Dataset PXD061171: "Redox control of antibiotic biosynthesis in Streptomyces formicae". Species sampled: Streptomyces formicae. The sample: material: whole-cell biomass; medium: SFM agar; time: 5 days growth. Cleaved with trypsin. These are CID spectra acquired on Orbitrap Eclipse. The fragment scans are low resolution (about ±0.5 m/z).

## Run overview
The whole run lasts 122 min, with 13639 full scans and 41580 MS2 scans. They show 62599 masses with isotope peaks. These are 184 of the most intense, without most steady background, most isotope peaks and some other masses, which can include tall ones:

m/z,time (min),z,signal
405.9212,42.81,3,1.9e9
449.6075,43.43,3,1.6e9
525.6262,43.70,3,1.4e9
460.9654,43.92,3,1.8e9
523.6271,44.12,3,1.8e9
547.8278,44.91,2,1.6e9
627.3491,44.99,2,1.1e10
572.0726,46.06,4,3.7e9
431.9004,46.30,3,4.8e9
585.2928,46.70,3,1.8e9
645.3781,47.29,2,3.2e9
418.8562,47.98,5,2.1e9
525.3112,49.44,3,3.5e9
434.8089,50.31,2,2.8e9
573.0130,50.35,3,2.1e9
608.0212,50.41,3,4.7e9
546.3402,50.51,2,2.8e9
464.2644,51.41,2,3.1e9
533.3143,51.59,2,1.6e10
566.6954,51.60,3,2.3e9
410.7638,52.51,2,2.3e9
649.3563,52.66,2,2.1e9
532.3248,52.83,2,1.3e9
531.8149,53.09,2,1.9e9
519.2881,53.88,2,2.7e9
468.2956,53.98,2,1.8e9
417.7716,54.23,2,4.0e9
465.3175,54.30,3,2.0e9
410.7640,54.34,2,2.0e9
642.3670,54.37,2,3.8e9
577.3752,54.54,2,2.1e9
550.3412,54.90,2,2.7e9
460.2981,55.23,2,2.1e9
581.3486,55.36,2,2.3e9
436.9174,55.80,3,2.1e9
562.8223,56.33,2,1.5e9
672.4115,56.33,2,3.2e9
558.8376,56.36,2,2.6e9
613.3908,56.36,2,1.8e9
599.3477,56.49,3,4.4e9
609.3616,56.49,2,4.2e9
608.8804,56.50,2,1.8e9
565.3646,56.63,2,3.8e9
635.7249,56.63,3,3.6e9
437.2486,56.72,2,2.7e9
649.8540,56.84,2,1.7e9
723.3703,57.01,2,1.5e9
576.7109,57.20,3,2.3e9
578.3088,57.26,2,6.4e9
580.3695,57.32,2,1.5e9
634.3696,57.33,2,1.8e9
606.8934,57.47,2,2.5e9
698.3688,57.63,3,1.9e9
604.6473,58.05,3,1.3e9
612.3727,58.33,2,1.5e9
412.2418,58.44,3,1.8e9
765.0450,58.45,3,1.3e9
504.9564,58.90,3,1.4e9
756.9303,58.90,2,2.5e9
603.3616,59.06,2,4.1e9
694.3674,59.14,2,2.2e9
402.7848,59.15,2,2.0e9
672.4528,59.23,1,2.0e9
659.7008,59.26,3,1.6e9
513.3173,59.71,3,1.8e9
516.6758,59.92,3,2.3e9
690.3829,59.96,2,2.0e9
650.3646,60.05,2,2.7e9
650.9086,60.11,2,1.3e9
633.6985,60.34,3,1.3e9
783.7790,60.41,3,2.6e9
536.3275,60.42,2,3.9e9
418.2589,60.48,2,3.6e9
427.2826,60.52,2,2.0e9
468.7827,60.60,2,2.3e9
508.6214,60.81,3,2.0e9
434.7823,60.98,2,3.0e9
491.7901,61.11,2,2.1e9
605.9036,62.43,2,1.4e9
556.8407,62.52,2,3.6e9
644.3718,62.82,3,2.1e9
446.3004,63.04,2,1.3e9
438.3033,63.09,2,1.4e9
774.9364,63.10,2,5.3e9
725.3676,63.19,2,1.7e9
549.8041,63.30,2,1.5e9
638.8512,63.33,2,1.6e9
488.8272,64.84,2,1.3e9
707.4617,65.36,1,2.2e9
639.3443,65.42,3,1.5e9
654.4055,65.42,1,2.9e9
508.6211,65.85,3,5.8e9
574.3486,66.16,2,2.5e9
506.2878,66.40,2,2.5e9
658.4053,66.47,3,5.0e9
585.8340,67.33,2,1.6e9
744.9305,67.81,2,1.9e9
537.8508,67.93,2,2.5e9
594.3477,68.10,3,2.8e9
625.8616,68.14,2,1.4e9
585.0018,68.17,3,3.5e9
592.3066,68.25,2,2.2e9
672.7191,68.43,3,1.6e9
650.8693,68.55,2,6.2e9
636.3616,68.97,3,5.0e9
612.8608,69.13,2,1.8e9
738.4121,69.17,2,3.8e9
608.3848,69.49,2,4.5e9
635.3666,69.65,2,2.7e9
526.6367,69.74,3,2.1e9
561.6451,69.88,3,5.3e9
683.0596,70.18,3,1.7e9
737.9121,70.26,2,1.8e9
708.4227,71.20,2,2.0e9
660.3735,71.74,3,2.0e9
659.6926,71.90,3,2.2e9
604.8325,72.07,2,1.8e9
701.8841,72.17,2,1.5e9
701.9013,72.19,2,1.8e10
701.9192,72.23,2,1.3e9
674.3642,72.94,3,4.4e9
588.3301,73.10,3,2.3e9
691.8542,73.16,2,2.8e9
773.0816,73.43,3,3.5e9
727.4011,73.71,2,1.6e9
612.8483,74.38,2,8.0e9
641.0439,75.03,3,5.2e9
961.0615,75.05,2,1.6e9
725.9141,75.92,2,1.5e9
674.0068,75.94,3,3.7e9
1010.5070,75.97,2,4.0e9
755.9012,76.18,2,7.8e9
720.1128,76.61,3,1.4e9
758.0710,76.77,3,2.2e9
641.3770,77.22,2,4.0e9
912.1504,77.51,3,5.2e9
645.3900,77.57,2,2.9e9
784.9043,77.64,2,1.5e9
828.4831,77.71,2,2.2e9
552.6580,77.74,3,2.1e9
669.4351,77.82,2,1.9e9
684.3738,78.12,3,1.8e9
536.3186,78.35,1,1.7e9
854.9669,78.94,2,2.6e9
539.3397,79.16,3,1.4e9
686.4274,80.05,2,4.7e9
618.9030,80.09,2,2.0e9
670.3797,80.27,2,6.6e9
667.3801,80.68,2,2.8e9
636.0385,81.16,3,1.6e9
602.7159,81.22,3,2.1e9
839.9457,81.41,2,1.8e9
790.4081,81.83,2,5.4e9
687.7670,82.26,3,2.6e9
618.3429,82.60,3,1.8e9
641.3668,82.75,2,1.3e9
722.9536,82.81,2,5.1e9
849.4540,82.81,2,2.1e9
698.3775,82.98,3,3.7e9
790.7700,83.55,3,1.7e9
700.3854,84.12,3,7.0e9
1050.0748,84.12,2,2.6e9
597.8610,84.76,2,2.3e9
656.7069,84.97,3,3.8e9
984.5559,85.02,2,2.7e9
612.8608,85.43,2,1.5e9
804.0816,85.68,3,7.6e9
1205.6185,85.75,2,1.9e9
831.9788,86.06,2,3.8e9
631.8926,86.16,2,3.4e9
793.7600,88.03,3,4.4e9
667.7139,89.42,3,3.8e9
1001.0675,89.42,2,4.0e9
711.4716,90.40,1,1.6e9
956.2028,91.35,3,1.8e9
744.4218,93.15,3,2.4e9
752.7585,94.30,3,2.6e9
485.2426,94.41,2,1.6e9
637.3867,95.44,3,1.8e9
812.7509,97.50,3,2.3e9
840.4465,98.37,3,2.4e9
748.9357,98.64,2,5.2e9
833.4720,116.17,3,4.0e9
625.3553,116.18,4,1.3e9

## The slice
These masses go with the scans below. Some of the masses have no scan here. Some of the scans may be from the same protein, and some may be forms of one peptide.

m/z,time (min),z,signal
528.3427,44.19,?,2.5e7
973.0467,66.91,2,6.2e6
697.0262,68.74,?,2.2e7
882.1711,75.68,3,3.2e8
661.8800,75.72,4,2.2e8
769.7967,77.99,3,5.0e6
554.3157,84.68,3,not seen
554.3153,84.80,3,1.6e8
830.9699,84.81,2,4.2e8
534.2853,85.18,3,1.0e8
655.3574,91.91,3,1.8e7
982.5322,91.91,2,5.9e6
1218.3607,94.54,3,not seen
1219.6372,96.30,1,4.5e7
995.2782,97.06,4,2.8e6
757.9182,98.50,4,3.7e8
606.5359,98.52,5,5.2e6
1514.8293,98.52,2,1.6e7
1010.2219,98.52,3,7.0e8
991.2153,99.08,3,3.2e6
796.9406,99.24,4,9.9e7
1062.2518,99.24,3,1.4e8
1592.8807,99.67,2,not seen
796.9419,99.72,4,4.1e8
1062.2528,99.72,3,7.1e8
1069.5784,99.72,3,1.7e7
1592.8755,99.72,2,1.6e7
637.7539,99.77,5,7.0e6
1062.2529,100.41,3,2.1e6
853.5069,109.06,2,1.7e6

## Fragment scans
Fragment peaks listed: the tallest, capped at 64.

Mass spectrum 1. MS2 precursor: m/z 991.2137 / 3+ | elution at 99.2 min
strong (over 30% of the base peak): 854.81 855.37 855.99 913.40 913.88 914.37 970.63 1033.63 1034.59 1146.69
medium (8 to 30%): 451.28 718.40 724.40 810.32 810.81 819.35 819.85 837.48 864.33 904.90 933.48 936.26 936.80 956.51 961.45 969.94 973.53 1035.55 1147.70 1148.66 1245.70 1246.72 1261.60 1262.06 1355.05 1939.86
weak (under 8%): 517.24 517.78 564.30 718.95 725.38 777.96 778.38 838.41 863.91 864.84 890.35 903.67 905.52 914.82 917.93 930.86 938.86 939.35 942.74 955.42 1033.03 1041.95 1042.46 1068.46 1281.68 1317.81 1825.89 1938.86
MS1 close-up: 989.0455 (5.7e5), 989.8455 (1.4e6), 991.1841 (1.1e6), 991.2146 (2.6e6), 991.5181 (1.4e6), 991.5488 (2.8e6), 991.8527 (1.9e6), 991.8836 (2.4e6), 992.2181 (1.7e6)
Matched peaks: y(6) at 1033.63, b(16)++ at 913.88, y(6) isotope at 1034.59, b(15)-H2O++ at 855.37, y(7) at 1146.69, y(7) isotope at 1147.70, b(17)++ at 969.94, y(16)-H2O++ at 973.53, y(3) at 724.40, y(8) at 1245.70, y(8) isotope at 1246.72, b(16)-H2O++ or b(16)-NH3++ at 904.90, b(14)-H2O++ at 819.35, b(17)-H2O++ or b(17)-NH3++ at 961.45, b(15)++ at 864.33, b(22)++ at 1261.60, y(1) at 451.28, b(17) isotope at 1939.86, y(4) at 837.48, b(12)-H2O++ at 718.40, b(17) at 1938.86, y(6)++ at 517.24, y(14)++ at 903.67, b(13)++ at 778.38, y(3) isotope at 725.38, y(2) at 564.30, b(16) at 1825.89, b(10) at 1281.68, y(4) isotope at 838.41
Peptide matches:
  (tmtpro)-GPLSDAYTGDTATTAVLPVLC(cam)LK(tmtpro) (0.90)

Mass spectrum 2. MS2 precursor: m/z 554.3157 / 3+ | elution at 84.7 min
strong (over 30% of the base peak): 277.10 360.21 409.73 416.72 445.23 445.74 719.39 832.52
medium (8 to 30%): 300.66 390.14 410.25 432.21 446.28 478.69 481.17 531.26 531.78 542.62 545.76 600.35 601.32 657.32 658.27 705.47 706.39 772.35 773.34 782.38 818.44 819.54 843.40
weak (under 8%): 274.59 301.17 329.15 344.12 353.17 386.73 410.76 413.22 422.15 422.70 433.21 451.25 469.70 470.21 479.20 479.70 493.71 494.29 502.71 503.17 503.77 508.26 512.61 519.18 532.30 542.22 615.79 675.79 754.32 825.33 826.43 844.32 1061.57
Matched peaks: b(4)++ at 409.73, b(5)++ at 445.23, b(3) at 705.47, y(6) at 600.35, b(7)++ at 531.26, y(8) at 772.35, y(7) at 657.32, b(3) isotope at 706.39, y(6)++ at 300.66, y(4) at 432.21, b(4) at 818.44, y(7) isotope at 658.27, y(10)++ at 478.69, y(9) at 843.40, y(5) at 503.17, y(7)++ at 329.15, y(8)-H2O at 754.32, y(9)++ at 422.15, b(6)++ at 502.71, b(6)-H2O++ at 493.71, b(7) at 1061.57, y(8)++ at 386.73, y(4) isotope at 433.21
Peptide matches:
  (tmtpro)-WTLLADGPAGTVR (0.99)

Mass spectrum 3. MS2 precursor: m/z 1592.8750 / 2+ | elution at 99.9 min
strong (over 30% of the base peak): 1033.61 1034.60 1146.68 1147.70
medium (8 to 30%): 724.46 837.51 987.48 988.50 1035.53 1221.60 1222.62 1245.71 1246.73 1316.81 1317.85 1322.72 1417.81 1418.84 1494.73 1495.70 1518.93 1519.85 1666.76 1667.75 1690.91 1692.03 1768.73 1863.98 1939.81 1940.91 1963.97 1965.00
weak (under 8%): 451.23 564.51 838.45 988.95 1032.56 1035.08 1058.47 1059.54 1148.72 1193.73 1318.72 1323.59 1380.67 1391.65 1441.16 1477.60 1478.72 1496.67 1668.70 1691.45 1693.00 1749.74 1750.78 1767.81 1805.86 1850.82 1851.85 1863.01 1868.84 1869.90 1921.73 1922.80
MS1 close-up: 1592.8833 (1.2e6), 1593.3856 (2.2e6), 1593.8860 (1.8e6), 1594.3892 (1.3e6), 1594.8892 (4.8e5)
Compared with scan 1, this peptide measures about 213.12 Da heavier. The peaks in common include scan 1's y(1), y(2), y(3), y(4), y(6), y(7) and y(8). Shifted by that mass: scan 1's b(10) to 1494.73 (b(13) here).
Matched peaks: y(6) at 1033.61, y(7) at 1146.68, y(6) isotope at 1034.60, y(7) isotope at 1147.70, b(13) at 1494.73, b(8) at 987.48, b(13) isotope at 1495.70, y(3) at 724.46, y(4) at 837.51, y(13) at 1690.91, y(9) at 1316.81, y(8) at 1245.71, b(10) at 1221.60, b(8) isotope at 988.50, b(18) isotope at 1940.91, b(11) at 1322.72, b(18) at 1939.81, y(16) isotope at 1965.00, y(11) at 1518.93, y(8) isotope at 1246.73, b(10) isotope at 1222.62, y(9) isotope at 1317.85, y(16) at 1963.97, y(10) at 1417.81, b(15) at 1666.76, b(9) at 1058.47, b(11) isotope at 1323.59, y(15) at 1863.01, b(17)-NH3 at 1851.85, b(16) at 1767.81, y(2) at 564.51, y(4) isotope at 838.45, b(17) at 1868.84, y(14) at 1805.86, y(1) at 451.23, b(17)-H2O at 1850.82, b(16)-H2O isotope at 1750.78, b(16)-H2O at 1749.74, a(10) at 1193.73
Peptide matches:
  (tmtpro)-VGGGPLSDAYTGDTATTAVLPVLC(cam)LK(tmtpro) (0.99)

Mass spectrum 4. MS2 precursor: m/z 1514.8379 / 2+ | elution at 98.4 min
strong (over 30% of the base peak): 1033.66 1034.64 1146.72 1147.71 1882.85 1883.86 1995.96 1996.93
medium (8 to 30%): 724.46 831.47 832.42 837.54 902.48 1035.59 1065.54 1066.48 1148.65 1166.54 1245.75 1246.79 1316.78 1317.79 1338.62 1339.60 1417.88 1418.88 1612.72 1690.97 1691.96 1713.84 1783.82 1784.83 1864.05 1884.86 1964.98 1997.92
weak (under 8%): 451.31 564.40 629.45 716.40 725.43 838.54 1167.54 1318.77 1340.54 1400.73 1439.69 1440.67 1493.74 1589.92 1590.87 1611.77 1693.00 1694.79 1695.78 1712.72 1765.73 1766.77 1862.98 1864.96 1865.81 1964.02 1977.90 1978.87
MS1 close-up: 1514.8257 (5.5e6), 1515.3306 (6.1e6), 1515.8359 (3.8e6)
Relative to scan 1, this peptide measures about 57.04 Da heavier. Recurring here: scan 1's y(1), y(2), y(3), y(4), y(6), y(7) and y(8). Moved by the same mass: scan 1's b(10) to 1338.62 (b(11) here), b(16) to 1882.85 (b(17) here), b(17) to 1995.96 (b(18) here).
Matched peaks: y(6) at 1033.66, y(6) isotope at 1034.64, y(7) at 1146.72, b(18) at 1995.96, y(7) isotope at 1147.71, b(17) at 1882.85, b(11) at 1338.62, b(11) isotope at 1339.60, b(6) at 831.47, y(3) at 724.46, y(4) at 837.54, b(8) at 1065.54, y(8) at 1245.75, y(13) at 1690.97, y(9) at 1316.78, y(9) isotope at 1317.79, b(9) at 1166.54, y(10) at 1417.88, b(16) at 1783.82, b(8) isotope at 1066.48, b(6) isotope at 832.42, y(10) isotope at 1418.88, b(7) at 902.48, y(4) isotope at 838.54, b(14) at 1611.77, b(9) isotope at 1167.54, b(12) at 1439.69, b(15)-NH3 at 1695.78, y(2) at 564.40, y(1) at 451.31, y(3) isotope at 725.43, y(15) at 1862.98, b(16)-H2O at 1765.73, b(15)-H2O at 1694.79, y(16) at 1964.02, y(10)-NH3 at 1400.73, b(4) at 629.45, b(15) at 1712.72, b(18)-H2O at 1977.90, b(13)-NH3 at 1493.74, y(12) at 1589.92, b(5) at 716.40
Peptide matches:
  (tmtpro)-GGPLSDAYTGDTATTAVLPVLC(cam)LK(tmtpro) (0.90)

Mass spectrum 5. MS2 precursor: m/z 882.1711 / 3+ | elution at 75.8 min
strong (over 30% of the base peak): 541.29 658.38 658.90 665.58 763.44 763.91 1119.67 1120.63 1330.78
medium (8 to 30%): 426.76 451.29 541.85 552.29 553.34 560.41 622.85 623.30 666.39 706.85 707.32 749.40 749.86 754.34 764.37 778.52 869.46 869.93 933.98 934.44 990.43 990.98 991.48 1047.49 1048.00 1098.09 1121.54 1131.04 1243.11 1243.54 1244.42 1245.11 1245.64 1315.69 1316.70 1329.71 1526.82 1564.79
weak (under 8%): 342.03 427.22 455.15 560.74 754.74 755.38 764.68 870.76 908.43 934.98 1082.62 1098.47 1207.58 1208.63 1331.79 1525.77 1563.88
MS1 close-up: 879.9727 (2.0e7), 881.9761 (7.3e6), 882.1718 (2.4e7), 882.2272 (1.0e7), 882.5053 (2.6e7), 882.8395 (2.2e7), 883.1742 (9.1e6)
Matched peaks: b(8)++ at 763.44, y(7) at 1119.67, y(7) isotope at 1120.63, b(6)++ at 658.38, y(3) or y(9)++ at 665.58, b(4)++ at 541.29, y(2) at 552.29, b(12)++ at 990.98, b(13)++ at 1047.49, y(9) at 1329.71, b(6) at 1315.69, b(10)++ at 869.93, b(14)++ at 1098.09, b(6) isotope at 1316.70, y(1) at 451.29, b(11)++ at 933.98, b(8)-H2O++ at 754.34, b(2)++ at 426.76, b(7)++ at 706.85, y(4) at 778.52, y(7)++ at 560.41, b(5)++ at 622.85, y(2) isotope at 553.34, b(8) at 1525.77, y(11) at 1563.88
Peptide matches:
  (tmtpro)-K(tmtpro)DNDYAPIPDEIITK(tmtpro) (0.99)

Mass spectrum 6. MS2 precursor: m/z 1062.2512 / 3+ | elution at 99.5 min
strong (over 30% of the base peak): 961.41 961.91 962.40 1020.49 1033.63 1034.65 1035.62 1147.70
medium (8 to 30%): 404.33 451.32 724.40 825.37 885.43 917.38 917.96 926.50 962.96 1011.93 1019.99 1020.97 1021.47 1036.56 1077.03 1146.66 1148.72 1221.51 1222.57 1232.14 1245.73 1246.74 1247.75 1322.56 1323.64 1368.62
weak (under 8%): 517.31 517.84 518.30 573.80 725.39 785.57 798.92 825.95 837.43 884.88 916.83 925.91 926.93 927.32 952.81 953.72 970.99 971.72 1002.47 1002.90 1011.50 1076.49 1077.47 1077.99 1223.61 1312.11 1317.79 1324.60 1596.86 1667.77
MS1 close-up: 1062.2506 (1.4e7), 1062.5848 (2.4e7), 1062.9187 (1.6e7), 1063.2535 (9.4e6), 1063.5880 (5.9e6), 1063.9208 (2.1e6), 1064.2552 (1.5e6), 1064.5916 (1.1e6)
Same neutral mass as scan 3, in a different charge state and at about the same time. Shared peaks include that scan's b(10), b(11), y(1), y(3), y(6), y(7) and y(8).
Matched peaks: y(6) at 1033.63, b(18)-H2O++ at 961.91, b(19)++ at 1020.49, y(7) at 1146.66, y(3) at 724.40, b(15)-H2O++ or b(15)-NH3++ at 825.37, b(11) at 1322.56, y(1) at 451.32, y(8) at 1245.73, b(20)++ at 1077.03, b(11) isotope at 1323.64, b(1) at 404.33, b(10) at 1221.51, y(3) isotope at 725.39, y(6)++ at 517.31, y(7)++ at 573.80, b(17)-H2O++ at 925.91, b(16)++ at 884.88, b(6) at 785.57
Peptide matches:
  (tmtpro)-VGGGPLSDAYTGDTATTAVLPVLC(cam)LK(tmtpro) (0.90)

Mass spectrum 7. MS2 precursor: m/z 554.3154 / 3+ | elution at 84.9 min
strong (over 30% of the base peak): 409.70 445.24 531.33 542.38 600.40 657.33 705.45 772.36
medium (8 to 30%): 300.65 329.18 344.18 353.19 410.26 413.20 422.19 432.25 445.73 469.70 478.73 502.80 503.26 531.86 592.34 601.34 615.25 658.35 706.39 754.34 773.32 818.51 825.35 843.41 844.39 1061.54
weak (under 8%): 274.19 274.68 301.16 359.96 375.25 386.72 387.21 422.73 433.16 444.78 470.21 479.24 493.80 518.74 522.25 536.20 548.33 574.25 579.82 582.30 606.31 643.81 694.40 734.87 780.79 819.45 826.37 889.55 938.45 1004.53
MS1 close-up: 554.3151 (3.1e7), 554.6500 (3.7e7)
Same precursor as scan 2 and at about the same time. Shared peaks include scan 2's y(6)++, y(7), y(7)++, y(8), y(8)++, y(9), y(9)++ and y(10)++.
Matched peaks: b(4)++ at 409.70, b(5)++ at 445.24, b(7)++ at 531.33, b(3) at 705.45, y(6) at 600.40, y(8) at 772.36, y(7) at 657.33, y(6)++ at 300.65, b(4) at 818.51, y(4) at 432.25, y(9) at 843.41, y(9)++ at 422.19, b(6)++ at 502.80, y(10)++ at 478.73, y(10)-H2O++ at 469.70, b(3) isotope at 706.39, b(7) at 1061.54, y(8) isotope at 773.32, y(6) isotope at 601.34, b(2) at 592.34, y(9)-H2O++ at 413.20, y(8)-H2O at 754.34, b(9)++ at 615.25, y(7) isotope at 658.35, b(3)++ at 353.19, y(7)++ at 329.18, y(5) at 503.26, y(9) isotope at 844.39, b(6) at 1004.53, b(4) isotope at 819.45, b(12)-H2O++ at 734.87, b(6)-H2O++ at 493.80, b(9)-H2O++ at 606.31, b(2)-H2O at 574.25, b(10)++ at 643.81, y(2) at 274.19, b(11)++ at 694.40, y(10)-H2O at 938.45, b(8)++ at 579.82, y(6)-H2O at 582.30, y(3) at 375.25, b(5) at 889.55, b(7)-H2O++ at 522.25, y(8)++ at 386.72, y(4) isotope at 433.16
Peptide matches:
  (tmtpro)-WTLLADGPAGTVR (0.99)

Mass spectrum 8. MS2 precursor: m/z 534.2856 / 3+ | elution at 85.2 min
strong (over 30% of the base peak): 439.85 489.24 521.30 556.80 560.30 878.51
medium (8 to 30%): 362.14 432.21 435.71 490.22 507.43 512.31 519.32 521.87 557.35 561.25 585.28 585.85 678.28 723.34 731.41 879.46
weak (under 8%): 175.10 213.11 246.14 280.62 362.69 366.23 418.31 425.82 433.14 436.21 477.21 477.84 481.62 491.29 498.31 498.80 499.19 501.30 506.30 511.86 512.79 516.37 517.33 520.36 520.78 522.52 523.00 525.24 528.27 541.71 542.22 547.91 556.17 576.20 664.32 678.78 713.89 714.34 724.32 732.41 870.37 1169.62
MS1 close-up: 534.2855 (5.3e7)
Matched peaks: y(4) at 489.24, b(6)++ at 521.30, b(7)++ at 556.80, y(5) at 560.30, b(5) at 878.51, b(5)++ at 439.85, b(8)++ at 585.28, y(3) at 432.21, b(4) at 731.41, b(2) at 519.32, y(6) at 723.34, y(4) isotope at 490.22, y(5) isotope at 561.25, b(5) isotope at 879.46, b(6)-H2O++ at 512.31, y(7)++ at 435.71, y(6)++ at 362.14, b(9)++ at 678.28, b(10)++ at 713.89, y(6) isotope at 724.32, y(2) at 246.14, b(7)-H2O++ at 547.91, b(4) isotope at 732.41, b(2) isotope at 520.36, y(7) at 870.37, b(1) at 418.31, y(9)++ at 541.71, y(3) isotope at 433.14, b(8) at 1169.62, y(5)++ at 280.62, precursor-H2O+++ at 528.27, y(1) at 175.10
Peptide matches:
  (tmtpro)-ITPDFYAGWAR (0.99)

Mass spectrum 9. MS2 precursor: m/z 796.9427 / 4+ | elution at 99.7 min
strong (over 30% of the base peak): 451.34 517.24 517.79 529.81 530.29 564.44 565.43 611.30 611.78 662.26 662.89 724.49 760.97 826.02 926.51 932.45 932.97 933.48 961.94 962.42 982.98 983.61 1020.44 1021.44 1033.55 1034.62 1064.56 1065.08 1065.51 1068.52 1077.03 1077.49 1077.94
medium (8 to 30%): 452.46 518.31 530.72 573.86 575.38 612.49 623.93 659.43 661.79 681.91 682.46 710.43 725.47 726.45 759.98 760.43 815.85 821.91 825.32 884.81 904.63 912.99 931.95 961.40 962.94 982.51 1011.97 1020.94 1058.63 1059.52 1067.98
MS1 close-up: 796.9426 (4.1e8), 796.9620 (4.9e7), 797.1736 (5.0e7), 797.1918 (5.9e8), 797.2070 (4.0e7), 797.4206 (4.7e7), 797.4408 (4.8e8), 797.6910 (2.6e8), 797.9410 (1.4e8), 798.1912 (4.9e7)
The same neutral mass as scan 3, in a different charge state and at about the same time. Recurring here: that scan's b(9), y(1), y(2), y(3) and y(6).
Matched peaks: y(1) at 451.34, y(15)++ at 932.45, y(3) at 724.49, y(6) at 1033.55, y(2) at 564.44, b(20)++ at 1077.03, y(6) isotope at 1034.62, y(17)++ at 1064.56, b(19)++ at 1020.44, y(16)++ at 982.98, y(3) isotope at 725.47, b(9) at 1058.63, b(4) at 575.38, y(11)++ at 759.98, y(1) isotope at 452.46, b(16)++ at 884.81, y(7)++ at 573.86
Peptide matches:
  (tmtpro)-VGGGPLSDAYTGDTATTAVLPVLC(cam)LK(tmtpro) (0.90)

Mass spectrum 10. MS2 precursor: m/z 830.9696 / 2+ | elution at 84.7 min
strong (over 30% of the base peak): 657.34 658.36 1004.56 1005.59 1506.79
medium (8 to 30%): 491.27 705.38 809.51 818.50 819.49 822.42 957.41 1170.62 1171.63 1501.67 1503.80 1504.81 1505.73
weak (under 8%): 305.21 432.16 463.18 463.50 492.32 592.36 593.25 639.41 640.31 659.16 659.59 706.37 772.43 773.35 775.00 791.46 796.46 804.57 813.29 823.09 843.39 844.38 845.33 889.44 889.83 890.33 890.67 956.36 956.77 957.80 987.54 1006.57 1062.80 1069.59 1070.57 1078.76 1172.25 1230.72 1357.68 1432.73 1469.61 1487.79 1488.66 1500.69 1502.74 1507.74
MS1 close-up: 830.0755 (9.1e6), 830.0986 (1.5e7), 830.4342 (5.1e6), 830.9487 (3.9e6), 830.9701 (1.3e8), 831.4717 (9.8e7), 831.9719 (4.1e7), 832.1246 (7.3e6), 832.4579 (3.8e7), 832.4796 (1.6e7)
Same neutral mass as scan 7, in a different charge state and at about the same time. The peaks in common include that scan's b(3), b(4), b(5), b(6), y(4), y(7), y(8) and y(9).
Matched peaks: y(7) at 657.34, b(6) at 1004.56, b(1) at 491.27, y(12) at 1170.62, b(4) at 818.50, b(3) at 705.38, b(2) at 592.36, y(9) at 843.39, y(8) at 772.43, b(3) isotope at 706.37, y(10) at 956.36, b(2) isotope at 593.25, y(7)-NH3 at 640.31, b(1) isotope at 492.32, y(11) at 1069.59, a(1) at 463.18, y(9) isotope at 844.38, y(4) at 432.16, b(5) at 889.44
Peptide matches:
  (tmtpro)-WTLLADGPAGTVR (0.99)

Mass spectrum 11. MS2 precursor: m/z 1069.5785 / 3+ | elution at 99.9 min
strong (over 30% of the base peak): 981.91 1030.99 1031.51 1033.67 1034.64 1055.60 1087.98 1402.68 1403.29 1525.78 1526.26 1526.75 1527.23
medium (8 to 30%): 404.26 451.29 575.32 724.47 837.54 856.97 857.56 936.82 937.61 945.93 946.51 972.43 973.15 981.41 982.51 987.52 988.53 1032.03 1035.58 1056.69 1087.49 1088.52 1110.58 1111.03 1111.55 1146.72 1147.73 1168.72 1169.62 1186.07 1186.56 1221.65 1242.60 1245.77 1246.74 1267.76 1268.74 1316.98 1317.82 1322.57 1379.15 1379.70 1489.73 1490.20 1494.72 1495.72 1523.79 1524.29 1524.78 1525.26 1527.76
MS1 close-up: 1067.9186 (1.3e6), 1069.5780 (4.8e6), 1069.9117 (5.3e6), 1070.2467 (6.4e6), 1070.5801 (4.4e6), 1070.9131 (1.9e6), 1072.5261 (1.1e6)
Matched peaks: none made
Peptide matches: no peptide assigned

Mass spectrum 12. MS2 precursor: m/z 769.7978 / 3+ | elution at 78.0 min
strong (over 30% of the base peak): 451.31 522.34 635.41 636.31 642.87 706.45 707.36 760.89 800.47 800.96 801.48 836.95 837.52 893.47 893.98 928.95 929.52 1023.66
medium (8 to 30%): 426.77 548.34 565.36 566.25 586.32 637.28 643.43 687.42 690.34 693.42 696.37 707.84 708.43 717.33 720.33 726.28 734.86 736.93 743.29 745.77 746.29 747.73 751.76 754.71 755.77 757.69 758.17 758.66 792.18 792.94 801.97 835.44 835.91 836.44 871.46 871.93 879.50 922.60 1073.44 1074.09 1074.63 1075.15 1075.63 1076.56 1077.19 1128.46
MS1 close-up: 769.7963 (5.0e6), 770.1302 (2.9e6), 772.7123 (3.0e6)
Matched peaks: b(10)++ at 836.95, b(9)++ at 801.48, b(11)++ at 893.47, y(1) at 451.31, y(2) at 522.34, y(3) at 635.41, b(12)++ at 928.95, b(6)++ at 642.87, y(4) at 706.45, y(7) at 1023.66, b(7)++ at 693.42, b(5)++ at 586.32, b(8)++ at 736.93, b(2)++ at 426.77, y(6) at 922.60, y(5) at 835.44
Peptide matches:
  (tmtpro)-K(tmtpro)DFTAITSEALAK(tmtpro) (0.99)

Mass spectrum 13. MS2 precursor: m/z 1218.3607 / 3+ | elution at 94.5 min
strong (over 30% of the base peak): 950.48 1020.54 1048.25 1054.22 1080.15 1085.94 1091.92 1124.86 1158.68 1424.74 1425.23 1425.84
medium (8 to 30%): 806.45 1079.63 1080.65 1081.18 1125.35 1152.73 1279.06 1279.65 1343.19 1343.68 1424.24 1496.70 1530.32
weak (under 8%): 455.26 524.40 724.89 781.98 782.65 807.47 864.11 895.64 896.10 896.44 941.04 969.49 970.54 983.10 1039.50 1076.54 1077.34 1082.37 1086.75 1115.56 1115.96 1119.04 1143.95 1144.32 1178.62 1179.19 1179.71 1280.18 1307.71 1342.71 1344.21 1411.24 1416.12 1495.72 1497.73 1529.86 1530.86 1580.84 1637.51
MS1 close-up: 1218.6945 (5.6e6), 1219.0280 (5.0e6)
Matched peaks: b(18)++ at 1424.74, b(11)++ at 1080.15, y(10)-NH3 at 1080.65, b(17)++ at 1343.19, y(12)-H2O at 1279.65, b(15)++ at 1279.06, y(7) at 806.45, y(14) at 1495.72, y(8) at 969.49, b(9)++ at 781.98, b(3)++ at 455.26
Peptide matches:
  (tmtpro)-GK(tmtpro)DLALELNYK(tmtpro)PTAEGAYPITLVTY (0.90)

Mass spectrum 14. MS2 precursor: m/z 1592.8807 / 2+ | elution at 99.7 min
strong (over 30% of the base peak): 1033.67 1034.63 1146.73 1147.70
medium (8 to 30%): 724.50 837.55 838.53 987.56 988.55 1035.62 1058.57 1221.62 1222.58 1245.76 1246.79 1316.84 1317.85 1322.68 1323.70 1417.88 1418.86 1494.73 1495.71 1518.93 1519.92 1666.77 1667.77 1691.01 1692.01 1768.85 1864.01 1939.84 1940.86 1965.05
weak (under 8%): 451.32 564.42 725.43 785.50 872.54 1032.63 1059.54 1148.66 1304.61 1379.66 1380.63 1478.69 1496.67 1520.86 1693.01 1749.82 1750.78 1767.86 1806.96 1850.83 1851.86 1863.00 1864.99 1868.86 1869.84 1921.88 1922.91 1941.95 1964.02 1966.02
Same neutral mass as scan 9, in a different charge state and at about the same time. Recurring here: scan 9's b(9), y(1), y(2), y(3) and y(6).
Matched peaks: y(6) at 1033.67, y(6) isotope at 1034.63, y(7) at 1146.73, y(7) isotope at 1147.70, b(13) isotope at 1495.71, b(13) at 1494.73, b(8) at 987.56, y(4) at 837.55, b(10) at 1221.62, y(3) at 724.50, b(8) isotope at 988.55, y(8) at 1245.76, y(13) at 1691.01, y(9) at 1316.84, y(8) isotope at 1246.79, y(9) isotope at 1317.85, b(10) isotope at 1222.58, y(10) at 1417.88, b(15) isotope at 1667.77, y(11) at 1518.93, b(11) at 1322.68, y(10) isotope at 1418.86, b(15) at 1666.77, b(11) isotope at 1323.70, b(9) at 1058.57, b(18) at 1939.84, y(4) isotope at 838.53, y(15) at 1863.00, b(18)-NH3 at 1922.91, b(16) at 1767.86, b(6) at 785.50, y(16) at 1964.02, b(17)-NH3 at 1851.86, b(9) isotope at 1059.54, y(3) isotope at 725.43, b(16)-H2O at 1749.82, b(17) at 1868.86, y(2) at 564.42, b(7) at 872.54, b(16)-H2O isotope at 1750.78, b(18)-H2O at 1921.88, b(17)-H2O at 1850.83, b(11)-H2O at 1304.61, y(1) at 451.32, b(12) at 1379.66, b(12) isotope at 1380.63
Peptide matches:
  (tmtpro)-VGGGPLSDAYTGDTATTAVLPVLC(cam)LK(tmtpro) (0.99)

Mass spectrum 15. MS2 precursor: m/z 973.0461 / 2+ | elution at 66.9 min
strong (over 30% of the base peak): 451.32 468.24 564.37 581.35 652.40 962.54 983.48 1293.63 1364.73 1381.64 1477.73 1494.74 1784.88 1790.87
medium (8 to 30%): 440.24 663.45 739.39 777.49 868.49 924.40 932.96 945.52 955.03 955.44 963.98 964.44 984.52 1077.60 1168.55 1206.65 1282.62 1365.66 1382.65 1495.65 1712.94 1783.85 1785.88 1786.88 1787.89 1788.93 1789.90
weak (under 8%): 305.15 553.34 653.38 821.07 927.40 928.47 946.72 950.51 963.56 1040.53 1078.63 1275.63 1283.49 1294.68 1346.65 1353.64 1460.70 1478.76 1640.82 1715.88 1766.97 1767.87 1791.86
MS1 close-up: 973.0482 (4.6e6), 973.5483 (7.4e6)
Matched peaks: b(11) at 1494.74, y(6) at 962.54, y(10) at 1364.73, b(10) at 1381.64, b(6) at 983.48, y(1) at 451.32, y(11) at 1477.73, y(9) at 1293.63, b(1) at 468.24, y(2) at 564.37, b(2) at 581.35, b(3) at 652.40, y(7) at 1077.60, b(9) at 1282.62, b(5) at 868.49, b(8) at 1168.55, b(11) isotope at 1495.65, a(1) at 440.24, y(4) at 777.49, y(3) at 663.45, y(10) isotope at 1365.66, b(6) isotope at 984.52, a(6) at 955.44, b(4) at 739.39, b(10) isotope at 1382.65, y(8) at 1206.65, y(6)-NH3 at 945.52, precursor-H2O++ at 963.98, y(11) isotope at 1478.76, b(9) isotope at 1283.49, y(9) isotope at 1294.68, y(6) isotope at 963.56, b(7) at 1040.53, y(9)-H2O at 1275.63, y(7) isotope at 1078.63, a(10) at 1353.64, a(2) at 553.34, y(10)-H2O at 1346.65, y(11)-NH3 at 1460.70, b(3) isotope at 653.38
Peptide matches:
  (tmtpro)-YIASEDGQNVLK(tmtpro) (0.99)

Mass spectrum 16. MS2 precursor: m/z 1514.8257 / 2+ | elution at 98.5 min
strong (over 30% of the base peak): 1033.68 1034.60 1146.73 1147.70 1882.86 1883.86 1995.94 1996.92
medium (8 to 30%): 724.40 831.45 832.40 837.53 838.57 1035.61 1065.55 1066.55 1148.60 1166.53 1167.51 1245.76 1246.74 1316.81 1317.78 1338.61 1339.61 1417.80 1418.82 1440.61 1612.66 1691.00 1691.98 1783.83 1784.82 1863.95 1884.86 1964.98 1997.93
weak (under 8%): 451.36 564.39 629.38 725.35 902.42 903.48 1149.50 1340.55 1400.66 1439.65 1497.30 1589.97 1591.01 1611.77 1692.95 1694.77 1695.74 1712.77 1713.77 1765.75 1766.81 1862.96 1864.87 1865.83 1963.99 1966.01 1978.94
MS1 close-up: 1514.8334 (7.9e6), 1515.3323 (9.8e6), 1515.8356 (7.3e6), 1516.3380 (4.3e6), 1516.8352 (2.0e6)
Same precursor as scan 4 and at about the same time. Shared peaks include scan 4's y(7), y(8), y(9), y(10), y(12), y(13), y(15) and y(16).
Matched peaks: y(6) at 1033.68, y(6) isotope at 1034.60, b(18) at 1995.94, y(7) at 1146.73, b(17) at 1882.86, y(7) isotope at 1147.70, b(11) at 1338.61, b(11) isotope at 1339.61, b(6) at 831.45, y(13) isotope at 1691.98, y(4) at 837.53, y(3) at 724.40, y(8) at 1245.76, y(13) at 1691.00, b(8) at 1065.55, y(9) at 1316.81, y(8) isotope at 1246.74, y(9) isotope at 1317.78, b(9) at 1166.53, b(16) at 1783.83, y(10) isotope at 1418.82, y(10) at 1417.80, b(6) isotope at 832.40, b(8) isotope at 1066.55, b(9) isotope at 1167.51, y(4) isotope at 838.57, b(16)-NH3 at 1766.81, b(7) at 902.42, b(18)-NH3 at 1978.94, b(12) at 1439.65, b(14) at 1611.77, y(3) isotope at 725.35, y(12) at 1589.97, y(1) at 451.36, y(2) at 564.39, b(4) at 629.38, y(15) at 1862.96, y(16) at 1963.99, b(15) at 1712.77, y(12) isotope at 1591.01, b(16)-H2O at 1765.75, b(15)-H2O at 1694.77
Peptide matches:
  (tmtpro)-GGPLSDAYTGDTATTAVLPVLC(cam)LK(tmtpro) (0.99)

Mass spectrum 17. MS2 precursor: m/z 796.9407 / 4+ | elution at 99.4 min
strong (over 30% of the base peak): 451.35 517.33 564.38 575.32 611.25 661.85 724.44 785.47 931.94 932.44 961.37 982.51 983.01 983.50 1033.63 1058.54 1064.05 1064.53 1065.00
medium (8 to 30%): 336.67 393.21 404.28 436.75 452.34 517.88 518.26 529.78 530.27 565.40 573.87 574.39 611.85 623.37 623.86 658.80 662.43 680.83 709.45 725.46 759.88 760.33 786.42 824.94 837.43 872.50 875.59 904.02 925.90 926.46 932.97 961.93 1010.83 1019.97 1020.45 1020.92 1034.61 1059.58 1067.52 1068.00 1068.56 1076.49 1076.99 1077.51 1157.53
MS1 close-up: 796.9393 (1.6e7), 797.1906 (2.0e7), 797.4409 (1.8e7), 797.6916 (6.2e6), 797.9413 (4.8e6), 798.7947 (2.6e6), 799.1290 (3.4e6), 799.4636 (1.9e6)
Same neutral mass as scan 3, in a different charge state. The peaks in common include scan 3's b(9), y(1), y(2), y(3), y(4) and y(6).
Matched peaks: y(1) at 451.35, y(17)++ at 1064.53, y(16)++ at 983.01, y(6) at 1033.63, y(15)++ at 932.44, y(3) at 724.44, y(6)++ at 517.33, b(4) at 575.32, b(6) at 785.47, y(2) at 564.38, b(9) at 1058.54, y(6) isotope at 1034.61, b(20)++ at 1076.99, y(7)++ at 573.87, b(19)++ at 1019.97, b(9) isotope at 1059.58, b(7) at 872.50, b(15)-H2O++ at 824.94, y(3) isotope at 725.46, b(17)-H2O++ at 925.90, b(1) at 404.28, b(6) isotope at 786.42, y(10)++ at 709.45, y(4) at 837.43, y(8)++ at 623.37, y(1) isotope at 452.34, b(20)-H2O++ at 1067.52, y(2) isotope at 565.40, b(16)-H2O++ at 875.59
Peptide matches:
  (tmtpro)-VGGGPLSDAYTGDTATTAVLPVLC(cam)LK(tmtpro) (0.99)

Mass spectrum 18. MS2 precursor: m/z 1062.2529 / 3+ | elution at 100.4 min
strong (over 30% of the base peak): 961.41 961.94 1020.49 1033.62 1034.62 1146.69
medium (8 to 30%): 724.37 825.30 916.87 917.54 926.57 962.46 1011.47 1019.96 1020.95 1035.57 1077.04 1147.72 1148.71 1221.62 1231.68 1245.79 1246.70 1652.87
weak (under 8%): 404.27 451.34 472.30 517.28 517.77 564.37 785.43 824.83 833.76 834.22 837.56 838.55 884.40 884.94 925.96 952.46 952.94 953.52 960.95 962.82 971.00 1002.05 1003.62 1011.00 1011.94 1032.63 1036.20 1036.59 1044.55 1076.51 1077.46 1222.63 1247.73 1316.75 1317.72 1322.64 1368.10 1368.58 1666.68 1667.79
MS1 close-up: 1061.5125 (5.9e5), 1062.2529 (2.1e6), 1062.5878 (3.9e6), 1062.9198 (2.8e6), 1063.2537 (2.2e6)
Same neutral mass as scan 3, in a different charge state and at about the same time. Shared peaks include that scan's y(1), y(2), y(3), y(4), y(6), y(7), y(8) and y(9).
Matched peaks: y(6) at 1033.62, b(18)-H2O++ at 961.94, y(6) isotope at 1034.62, y(7) at 1146.69, b(19)++ at 1020.49, y(7) isotope at 1147.72, y(8) at 1245.79, b(15)-H2O++ or b(15)-NH3++ at 825.30, y(3) at 724.37, b(10) at 1221.62, b(20)++ at 1077.04, y(1) at 451.34, b(10) isotope at 1222.63, b(16)++ at 884.40, b(19)-H2O++ at 1011.00, b(17)-H2O++ at 925.96, y(2) at 564.37, b(15) isotope at 1667.79, b(15) at 1666.68, y(9) at 1316.75, y(6)++ at 517.28, y(4) at 837.56, b(11) at 1322.64, y(9) isotope at 1317.72, b(6) at 785.43, b(1) at 404.27
Peptide matches:
  (tmtpro)-VGGGPLSDAYTGDTATTAVLPVLC(cam)LK(tmtpro) (0.99)

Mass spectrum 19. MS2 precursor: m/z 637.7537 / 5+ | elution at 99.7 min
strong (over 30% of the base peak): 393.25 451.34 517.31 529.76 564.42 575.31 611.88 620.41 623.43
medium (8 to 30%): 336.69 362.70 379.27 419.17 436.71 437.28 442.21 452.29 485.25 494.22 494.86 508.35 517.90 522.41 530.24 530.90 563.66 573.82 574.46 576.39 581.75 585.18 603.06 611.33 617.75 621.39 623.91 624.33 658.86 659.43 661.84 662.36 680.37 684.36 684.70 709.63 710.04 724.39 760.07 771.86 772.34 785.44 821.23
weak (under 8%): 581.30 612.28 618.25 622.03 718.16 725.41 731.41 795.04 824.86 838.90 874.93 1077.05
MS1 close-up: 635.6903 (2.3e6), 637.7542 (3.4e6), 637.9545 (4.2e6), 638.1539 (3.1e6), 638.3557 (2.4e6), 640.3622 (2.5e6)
The same neutral mass as scan 6, in a different charge state and at about the same time. The peaks in common include scan 6's b(6), b(20)++, y(1), y(3) and y(6)++.
Matched peaks: y(1) at 451.34, b(9)++ at 529.76, y(8)++ at 623.43, y(2) at 564.42, b(4) at 575.31, y(6)++ at 517.31, b(6)++ at 393.25, y(11)++ at 760.07, y(1) isotope at 452.29, b(6) at 785.44, y(3) at 724.39, y(10)++ at 709.63, b(4) isotope at 576.39, b(20)++ at 1077.05, y(3) isotope at 725.41, b(15)-H2O++ at 824.86
Peptide matches:
  (tmtpro)-VGGGPLSDAYTGDTATTAVLPVLC(cam)LK(tmtpro) (0.99)

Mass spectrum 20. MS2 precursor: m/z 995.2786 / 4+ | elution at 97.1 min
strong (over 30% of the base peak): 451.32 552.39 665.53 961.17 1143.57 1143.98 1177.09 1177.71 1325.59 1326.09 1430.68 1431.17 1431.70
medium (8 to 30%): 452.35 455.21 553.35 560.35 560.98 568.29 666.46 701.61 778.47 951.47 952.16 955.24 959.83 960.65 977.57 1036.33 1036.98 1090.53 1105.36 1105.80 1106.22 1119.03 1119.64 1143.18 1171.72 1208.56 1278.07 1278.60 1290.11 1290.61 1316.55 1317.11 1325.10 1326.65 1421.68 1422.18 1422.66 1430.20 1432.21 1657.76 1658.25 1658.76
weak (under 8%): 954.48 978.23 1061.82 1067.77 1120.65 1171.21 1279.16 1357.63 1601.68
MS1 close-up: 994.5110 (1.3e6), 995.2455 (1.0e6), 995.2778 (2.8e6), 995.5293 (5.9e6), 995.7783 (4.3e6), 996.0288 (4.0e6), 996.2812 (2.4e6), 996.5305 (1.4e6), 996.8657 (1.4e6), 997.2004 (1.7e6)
Relative to scan 5, this peptide measures about 1333.59 Da heavier. Recurring here: that scan's y(1), y(2), y(7) and y(7)++. Shifted by that mass, divided by the ion's charge: scan 5's b(4)++ to 1208.56 (b(19)++ here), b(5)++ to 1290.11 (b(20)++ here), b(6)++ to 1325.59 (b(21)++ here), b(8)++ to 1430.68 (b(23)++ here), b(12)++ to 1657.76 (b(27)++ here).
Matched peaks: y(2) at 552.39, b(23)++ at 1430.68, y(3) at 665.53, y(26)+++ at 1177.71, b(21)++ at 1325.59, y(1) at 451.32, b(16)++ at 1036.33, y(3) isotope at 666.46, y(2) isotope at 553.35, y(7)++ at 560.35, y(7) at 1119.64, b(20)++ at 1290.11, y(4) or b(7)-H2O at 778.47, y(20)+++ at 951.47, y(1) isotope at 452.35, b(19)++ at 1208.56, b(27)++ at 1657.76, y(14)++ at 954.48, y(23)+++ at 1061.82, y(7) isotope at 1120.65
Peptide matches:
  SFLTYIASEDGQNVLK(tmtpro)DNDYAPIPDEIITK(tmtpro) (0.90)

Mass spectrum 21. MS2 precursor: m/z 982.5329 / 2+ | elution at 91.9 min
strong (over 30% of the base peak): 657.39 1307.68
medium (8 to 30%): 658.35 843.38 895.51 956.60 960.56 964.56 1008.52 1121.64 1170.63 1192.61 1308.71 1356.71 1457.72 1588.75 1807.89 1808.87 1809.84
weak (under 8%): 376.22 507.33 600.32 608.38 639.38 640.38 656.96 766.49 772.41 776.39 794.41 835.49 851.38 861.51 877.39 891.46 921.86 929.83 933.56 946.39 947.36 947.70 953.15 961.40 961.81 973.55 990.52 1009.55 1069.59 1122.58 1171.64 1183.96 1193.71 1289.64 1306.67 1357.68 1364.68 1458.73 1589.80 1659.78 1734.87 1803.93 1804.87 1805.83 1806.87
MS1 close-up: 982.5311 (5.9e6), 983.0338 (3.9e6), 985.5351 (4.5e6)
Relative to scan 2, this peptide measures about 303.13 Da heavier. Recurring here: scan 2's y(6), y(7), y(8) and y(9). Shifted by that mass: scan 2's b(3) to 1008.52 (b(6) here), b(4) to 1121.64 (b(7) here), b(7) to 1364.68 (b(10) here).
Matched peaks: y(7) at 657.39, b(9) at 1307.68, b(9) isotope at 1308.71, b(7) at 1121.64, y(7) isotope at 658.35, y(10) at 956.60, y(15) at 1588.75, y(14) at 1457.72, y(9) at 843.38, b(8) at 1192.61, b(6) at 1008.52, y(13) at 1356.71, y(12) at 1170.63, b(5) at 895.51, b(3) at 608.38, b(1) at 376.22, b(2) at 507.33, y(11) at 1069.59, y(8) at 772.41, b(4) at 794.41, b(13) at 1589.80, b(10) at 1364.68, b(7) isotope at 1122.58, y(7)-NH3 at 640.38, b(6)-H2O at 990.52, precursor-H2O++ at 973.55, y(13) isotope at 1357.68, y(7)-H2O at 639.38, y(14) isotope at 1458.73, b(9)-H2O at 1289.64, b(4)-H2O at 776.39, b(5)-H2O at 877.39, y(12) isotope at 1171.64, b(8) isotope at 1193.71, a(4) at 766.49, y(6) at 600.32, b(6) isotope at 1009.55
Peptide matches:
  (tmtpro)-AMTWTLLADGPAGTVR (0.99)

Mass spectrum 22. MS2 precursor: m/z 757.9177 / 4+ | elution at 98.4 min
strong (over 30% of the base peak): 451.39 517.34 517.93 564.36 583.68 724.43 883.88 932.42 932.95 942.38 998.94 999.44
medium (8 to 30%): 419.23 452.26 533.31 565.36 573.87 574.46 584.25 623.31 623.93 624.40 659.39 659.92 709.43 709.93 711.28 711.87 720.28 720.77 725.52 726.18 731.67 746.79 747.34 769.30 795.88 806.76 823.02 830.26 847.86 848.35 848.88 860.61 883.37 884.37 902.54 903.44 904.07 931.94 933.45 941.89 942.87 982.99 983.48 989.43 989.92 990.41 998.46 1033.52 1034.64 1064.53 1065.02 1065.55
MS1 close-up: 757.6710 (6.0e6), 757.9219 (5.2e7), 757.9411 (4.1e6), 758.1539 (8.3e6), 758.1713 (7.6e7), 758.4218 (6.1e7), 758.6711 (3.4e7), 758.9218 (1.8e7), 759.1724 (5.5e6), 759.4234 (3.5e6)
Same neutral mass as scan 16, in a different charge state and at about the same time. Shared peaks include scan 16's b(7), b(8), y(1), y(2), y(3) and y(6).
Matched peaks: y(1) at 451.39, y(3) at 724.43, y(2) at 564.36, y(6)++ at 517.34, b(17)-H2O++ at 932.95, b(18)++ at 998.94, b(17)++ at 942.38, y(15)++ at 932.42, y(1) isotope at 452.26, y(6) at 1033.52, b(7) at 902.54, y(2) isotope at 565.36, y(6) isotope at 1034.64, b(8) at 1065.55, b(12)++ at 720.28, b(2) at 419.23
Peptide matches:
  (tmtpro)-GGPLSDAYTGDTATTAVLPVLC(cam)LK(tmtpro) (0.99)

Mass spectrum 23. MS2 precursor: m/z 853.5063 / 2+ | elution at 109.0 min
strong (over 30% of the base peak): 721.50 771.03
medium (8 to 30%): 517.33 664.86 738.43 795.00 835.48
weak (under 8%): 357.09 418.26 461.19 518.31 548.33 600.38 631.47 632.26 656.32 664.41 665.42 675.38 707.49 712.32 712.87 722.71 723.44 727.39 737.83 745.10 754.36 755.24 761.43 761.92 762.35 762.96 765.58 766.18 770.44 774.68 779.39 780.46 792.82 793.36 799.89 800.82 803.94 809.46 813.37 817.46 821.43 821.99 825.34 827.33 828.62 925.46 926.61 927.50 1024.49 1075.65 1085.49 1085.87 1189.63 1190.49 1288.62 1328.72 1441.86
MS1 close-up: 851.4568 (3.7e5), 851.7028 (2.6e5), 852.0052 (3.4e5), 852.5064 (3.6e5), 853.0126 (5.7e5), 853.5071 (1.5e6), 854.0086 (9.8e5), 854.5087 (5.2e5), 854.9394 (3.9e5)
Matched peaks: b(2) at 517.33, y(11) at 1189.63, b(8) at 1085.49, y(12) at 1288.62, b(1) at 418.26, y(10)-NH3 at 1075.65, b(4) at 727.39, b(5) at 828.62, b(10) at 1328.72, y(11) isotope at 1190.49, b(2) isotope at 518.31
Peptide matches:
  (tmtpro)-IVPLTGSLNEIVF (0.90)

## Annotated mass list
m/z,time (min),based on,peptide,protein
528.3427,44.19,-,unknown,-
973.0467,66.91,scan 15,(tmtpro)-YIASEDGQNVLK(tmtpro),Phosphate-binding protein (A0A291QBG6)
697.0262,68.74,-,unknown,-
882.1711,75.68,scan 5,(tmtpro)-K(tmtpro)DNDYAPIPDEIITK(tmtpro),Phosphate-binding protein (A0A291QBG6)
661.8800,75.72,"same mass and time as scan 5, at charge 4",(tmtpro)-K(tmtpro)DNDYAPIPDEIITK(tmtpro),Phosphate-binding protein (A0A291QBG6)
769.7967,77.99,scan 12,(tmtpro)-K(tmtpro)DFTAITSEALAK(tmtpro),"Heme ABC transporter, cell surface heme and hemoprotein receptor HmuT (A0A291Q6W2)"
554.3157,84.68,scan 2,(tmtpro)-WTLLADGPAGTVR,Flagellar hook-length control protein FliK (A0A291QM47)
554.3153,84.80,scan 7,(tmtpro)-WTLLADGPAGTVR,Flagellar hook-length control protein FliK (A0A291QM47)
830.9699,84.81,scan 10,(tmtpro)-WTLLADGPAGTVR,Flagellar hook-length control protein FliK (A0A291QM47)
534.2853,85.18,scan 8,(tmtpro)-ITPDFYAGWAR,Flagellar hook-length control protein FliK (A0A291QM47)
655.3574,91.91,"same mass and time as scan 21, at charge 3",(tmtpro)-AMTWTLLADGPAGTVR,Flagellar hook-length control protein FliK (A0A291QM47)
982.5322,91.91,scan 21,(tmtpro)-AMTWTLLADGPAGTVR,Flagellar hook-length control protein FliK (A0A291QM47)
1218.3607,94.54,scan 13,(tmtpro)-GK(tmtpro)DLALELNYK(tmtpro)PTAEGAYPITLVTY,Phosphate-binding protein (A0A291QBG6)
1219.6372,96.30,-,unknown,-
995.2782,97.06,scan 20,SFLTYIASEDGQNVLK(tmtpro)DNDYAPIPDEIITK(tmtpro),Phosphate-binding protein (A0A291QBG6)
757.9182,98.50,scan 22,(tmtpro)-GGPLSDAYTGDTATTAVLPVLC(cam)LK(tmtpro),Flagellar hook-length control protein FliK (A0A291QM47)
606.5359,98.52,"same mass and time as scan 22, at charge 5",(tmtpro)-GGPLSDAYTGDTATTAVLPVLC(cam)LK(tmtpro),Flagellar hook-length control protein FliK (A0A291QM47)
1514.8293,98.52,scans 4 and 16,(tmtpro)-GGPLSDAYTGDTATTAVLPVLC(cam)LK(tmtpro),Flagellar hook-length control protein FliK (A0A291QM47)
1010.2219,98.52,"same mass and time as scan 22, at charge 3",(tmtpro)-GGPLSDAYTGDTATTAVLPVLC(cam)LK(tmtpro),Flagellar hook-length control protein FliK (A0A291QM47)
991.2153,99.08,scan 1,(tmtpro)-GPLSDAYTGDTATTAVLPVLC(cam)LK(tmtpro),Flagellar hook-length control protein FliK (A0A291QM47)
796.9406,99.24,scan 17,(tmtpro)-VGGGPLSDAYTGDTATTAVLPVLC(cam)LK(tmtpro),Flagellar hook-length control protein FliK (A0A291QM47)
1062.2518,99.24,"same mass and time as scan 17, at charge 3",(tmtpro)-VGGGPLSDAYTGDTATTAVLPVLC(cam)LK(tmtpro),Flagellar hook-length control protein FliK (A0A291QM47)
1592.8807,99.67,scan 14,(tmtpro)-VGGGPLSDAYTGDTATTAVLPVLC(cam)LK(tmtpro),Flagellar hook-length control protein FliK (A0A291QM47)
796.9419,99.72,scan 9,(tmtpro)-VGGGPLSDAYTGDTATTAVLPVLC(cam)LK(tmtpro),Flagellar hook-length control protein FliK (A0A291QM47)
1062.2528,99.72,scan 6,(tmtpro)-VGGGPLSDAYTGDTATTAVLPVLC(cam)LK(tmtpro),Flagellar hook-length control protein FliK (A0A291QM47)
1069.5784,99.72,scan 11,unknown,-
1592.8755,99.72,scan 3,(tmtpro)-VGGGPLSDAYTGDTATTAVLPVLC(cam)LK(tmtpro),Flagellar hook-length control protein FliK (A0A291QM47)
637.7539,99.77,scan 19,(tmtpro)-VGGGPLSDAYTGDTATTAVLPVLC(cam)LK(tmtpro),Flagellar hook-length control protein FliK (A0A291QM47)
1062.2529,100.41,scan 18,(tmtpro)-VGGGPLSDAYTGDTATTAVLPVLC(cam)LK(tmtpro),Flagellar hook-length control protein FliK (A0A291QM47)
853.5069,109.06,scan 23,(tmtpro)-IVPLTGSLNEIVF,"Heme ABC transporter, cell surface heme and hemoprotein receptor HmuT (A0A291Q6W2)"

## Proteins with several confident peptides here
- Scans 1, 2, 3, 4, 6, 7, 8, 9, 10, 14, 16, 17, 18, 19, 21 and 22: 6 peptides of Flagellar hook-length control protein FliK (KY5_7610, A0A291QM47). These scans cover residues 38-79 and 89-99 of its 178 residues.
- Scans 5, 13, 15 and 20: 4 peptides of Phosphate-binding protein (KY5_3809, A0A291QBG6). These scans cover residues 294-318 and 336-365 of its 374 residues.
- Scans 12 and 23: 2 peptides of Heme ABC transporter, cell surface heme and hemoprotein receptor HmuT (KY5_2270, A0A291Q6W2). These scans cover residues 77-89 and 255-267 of its 337 residues.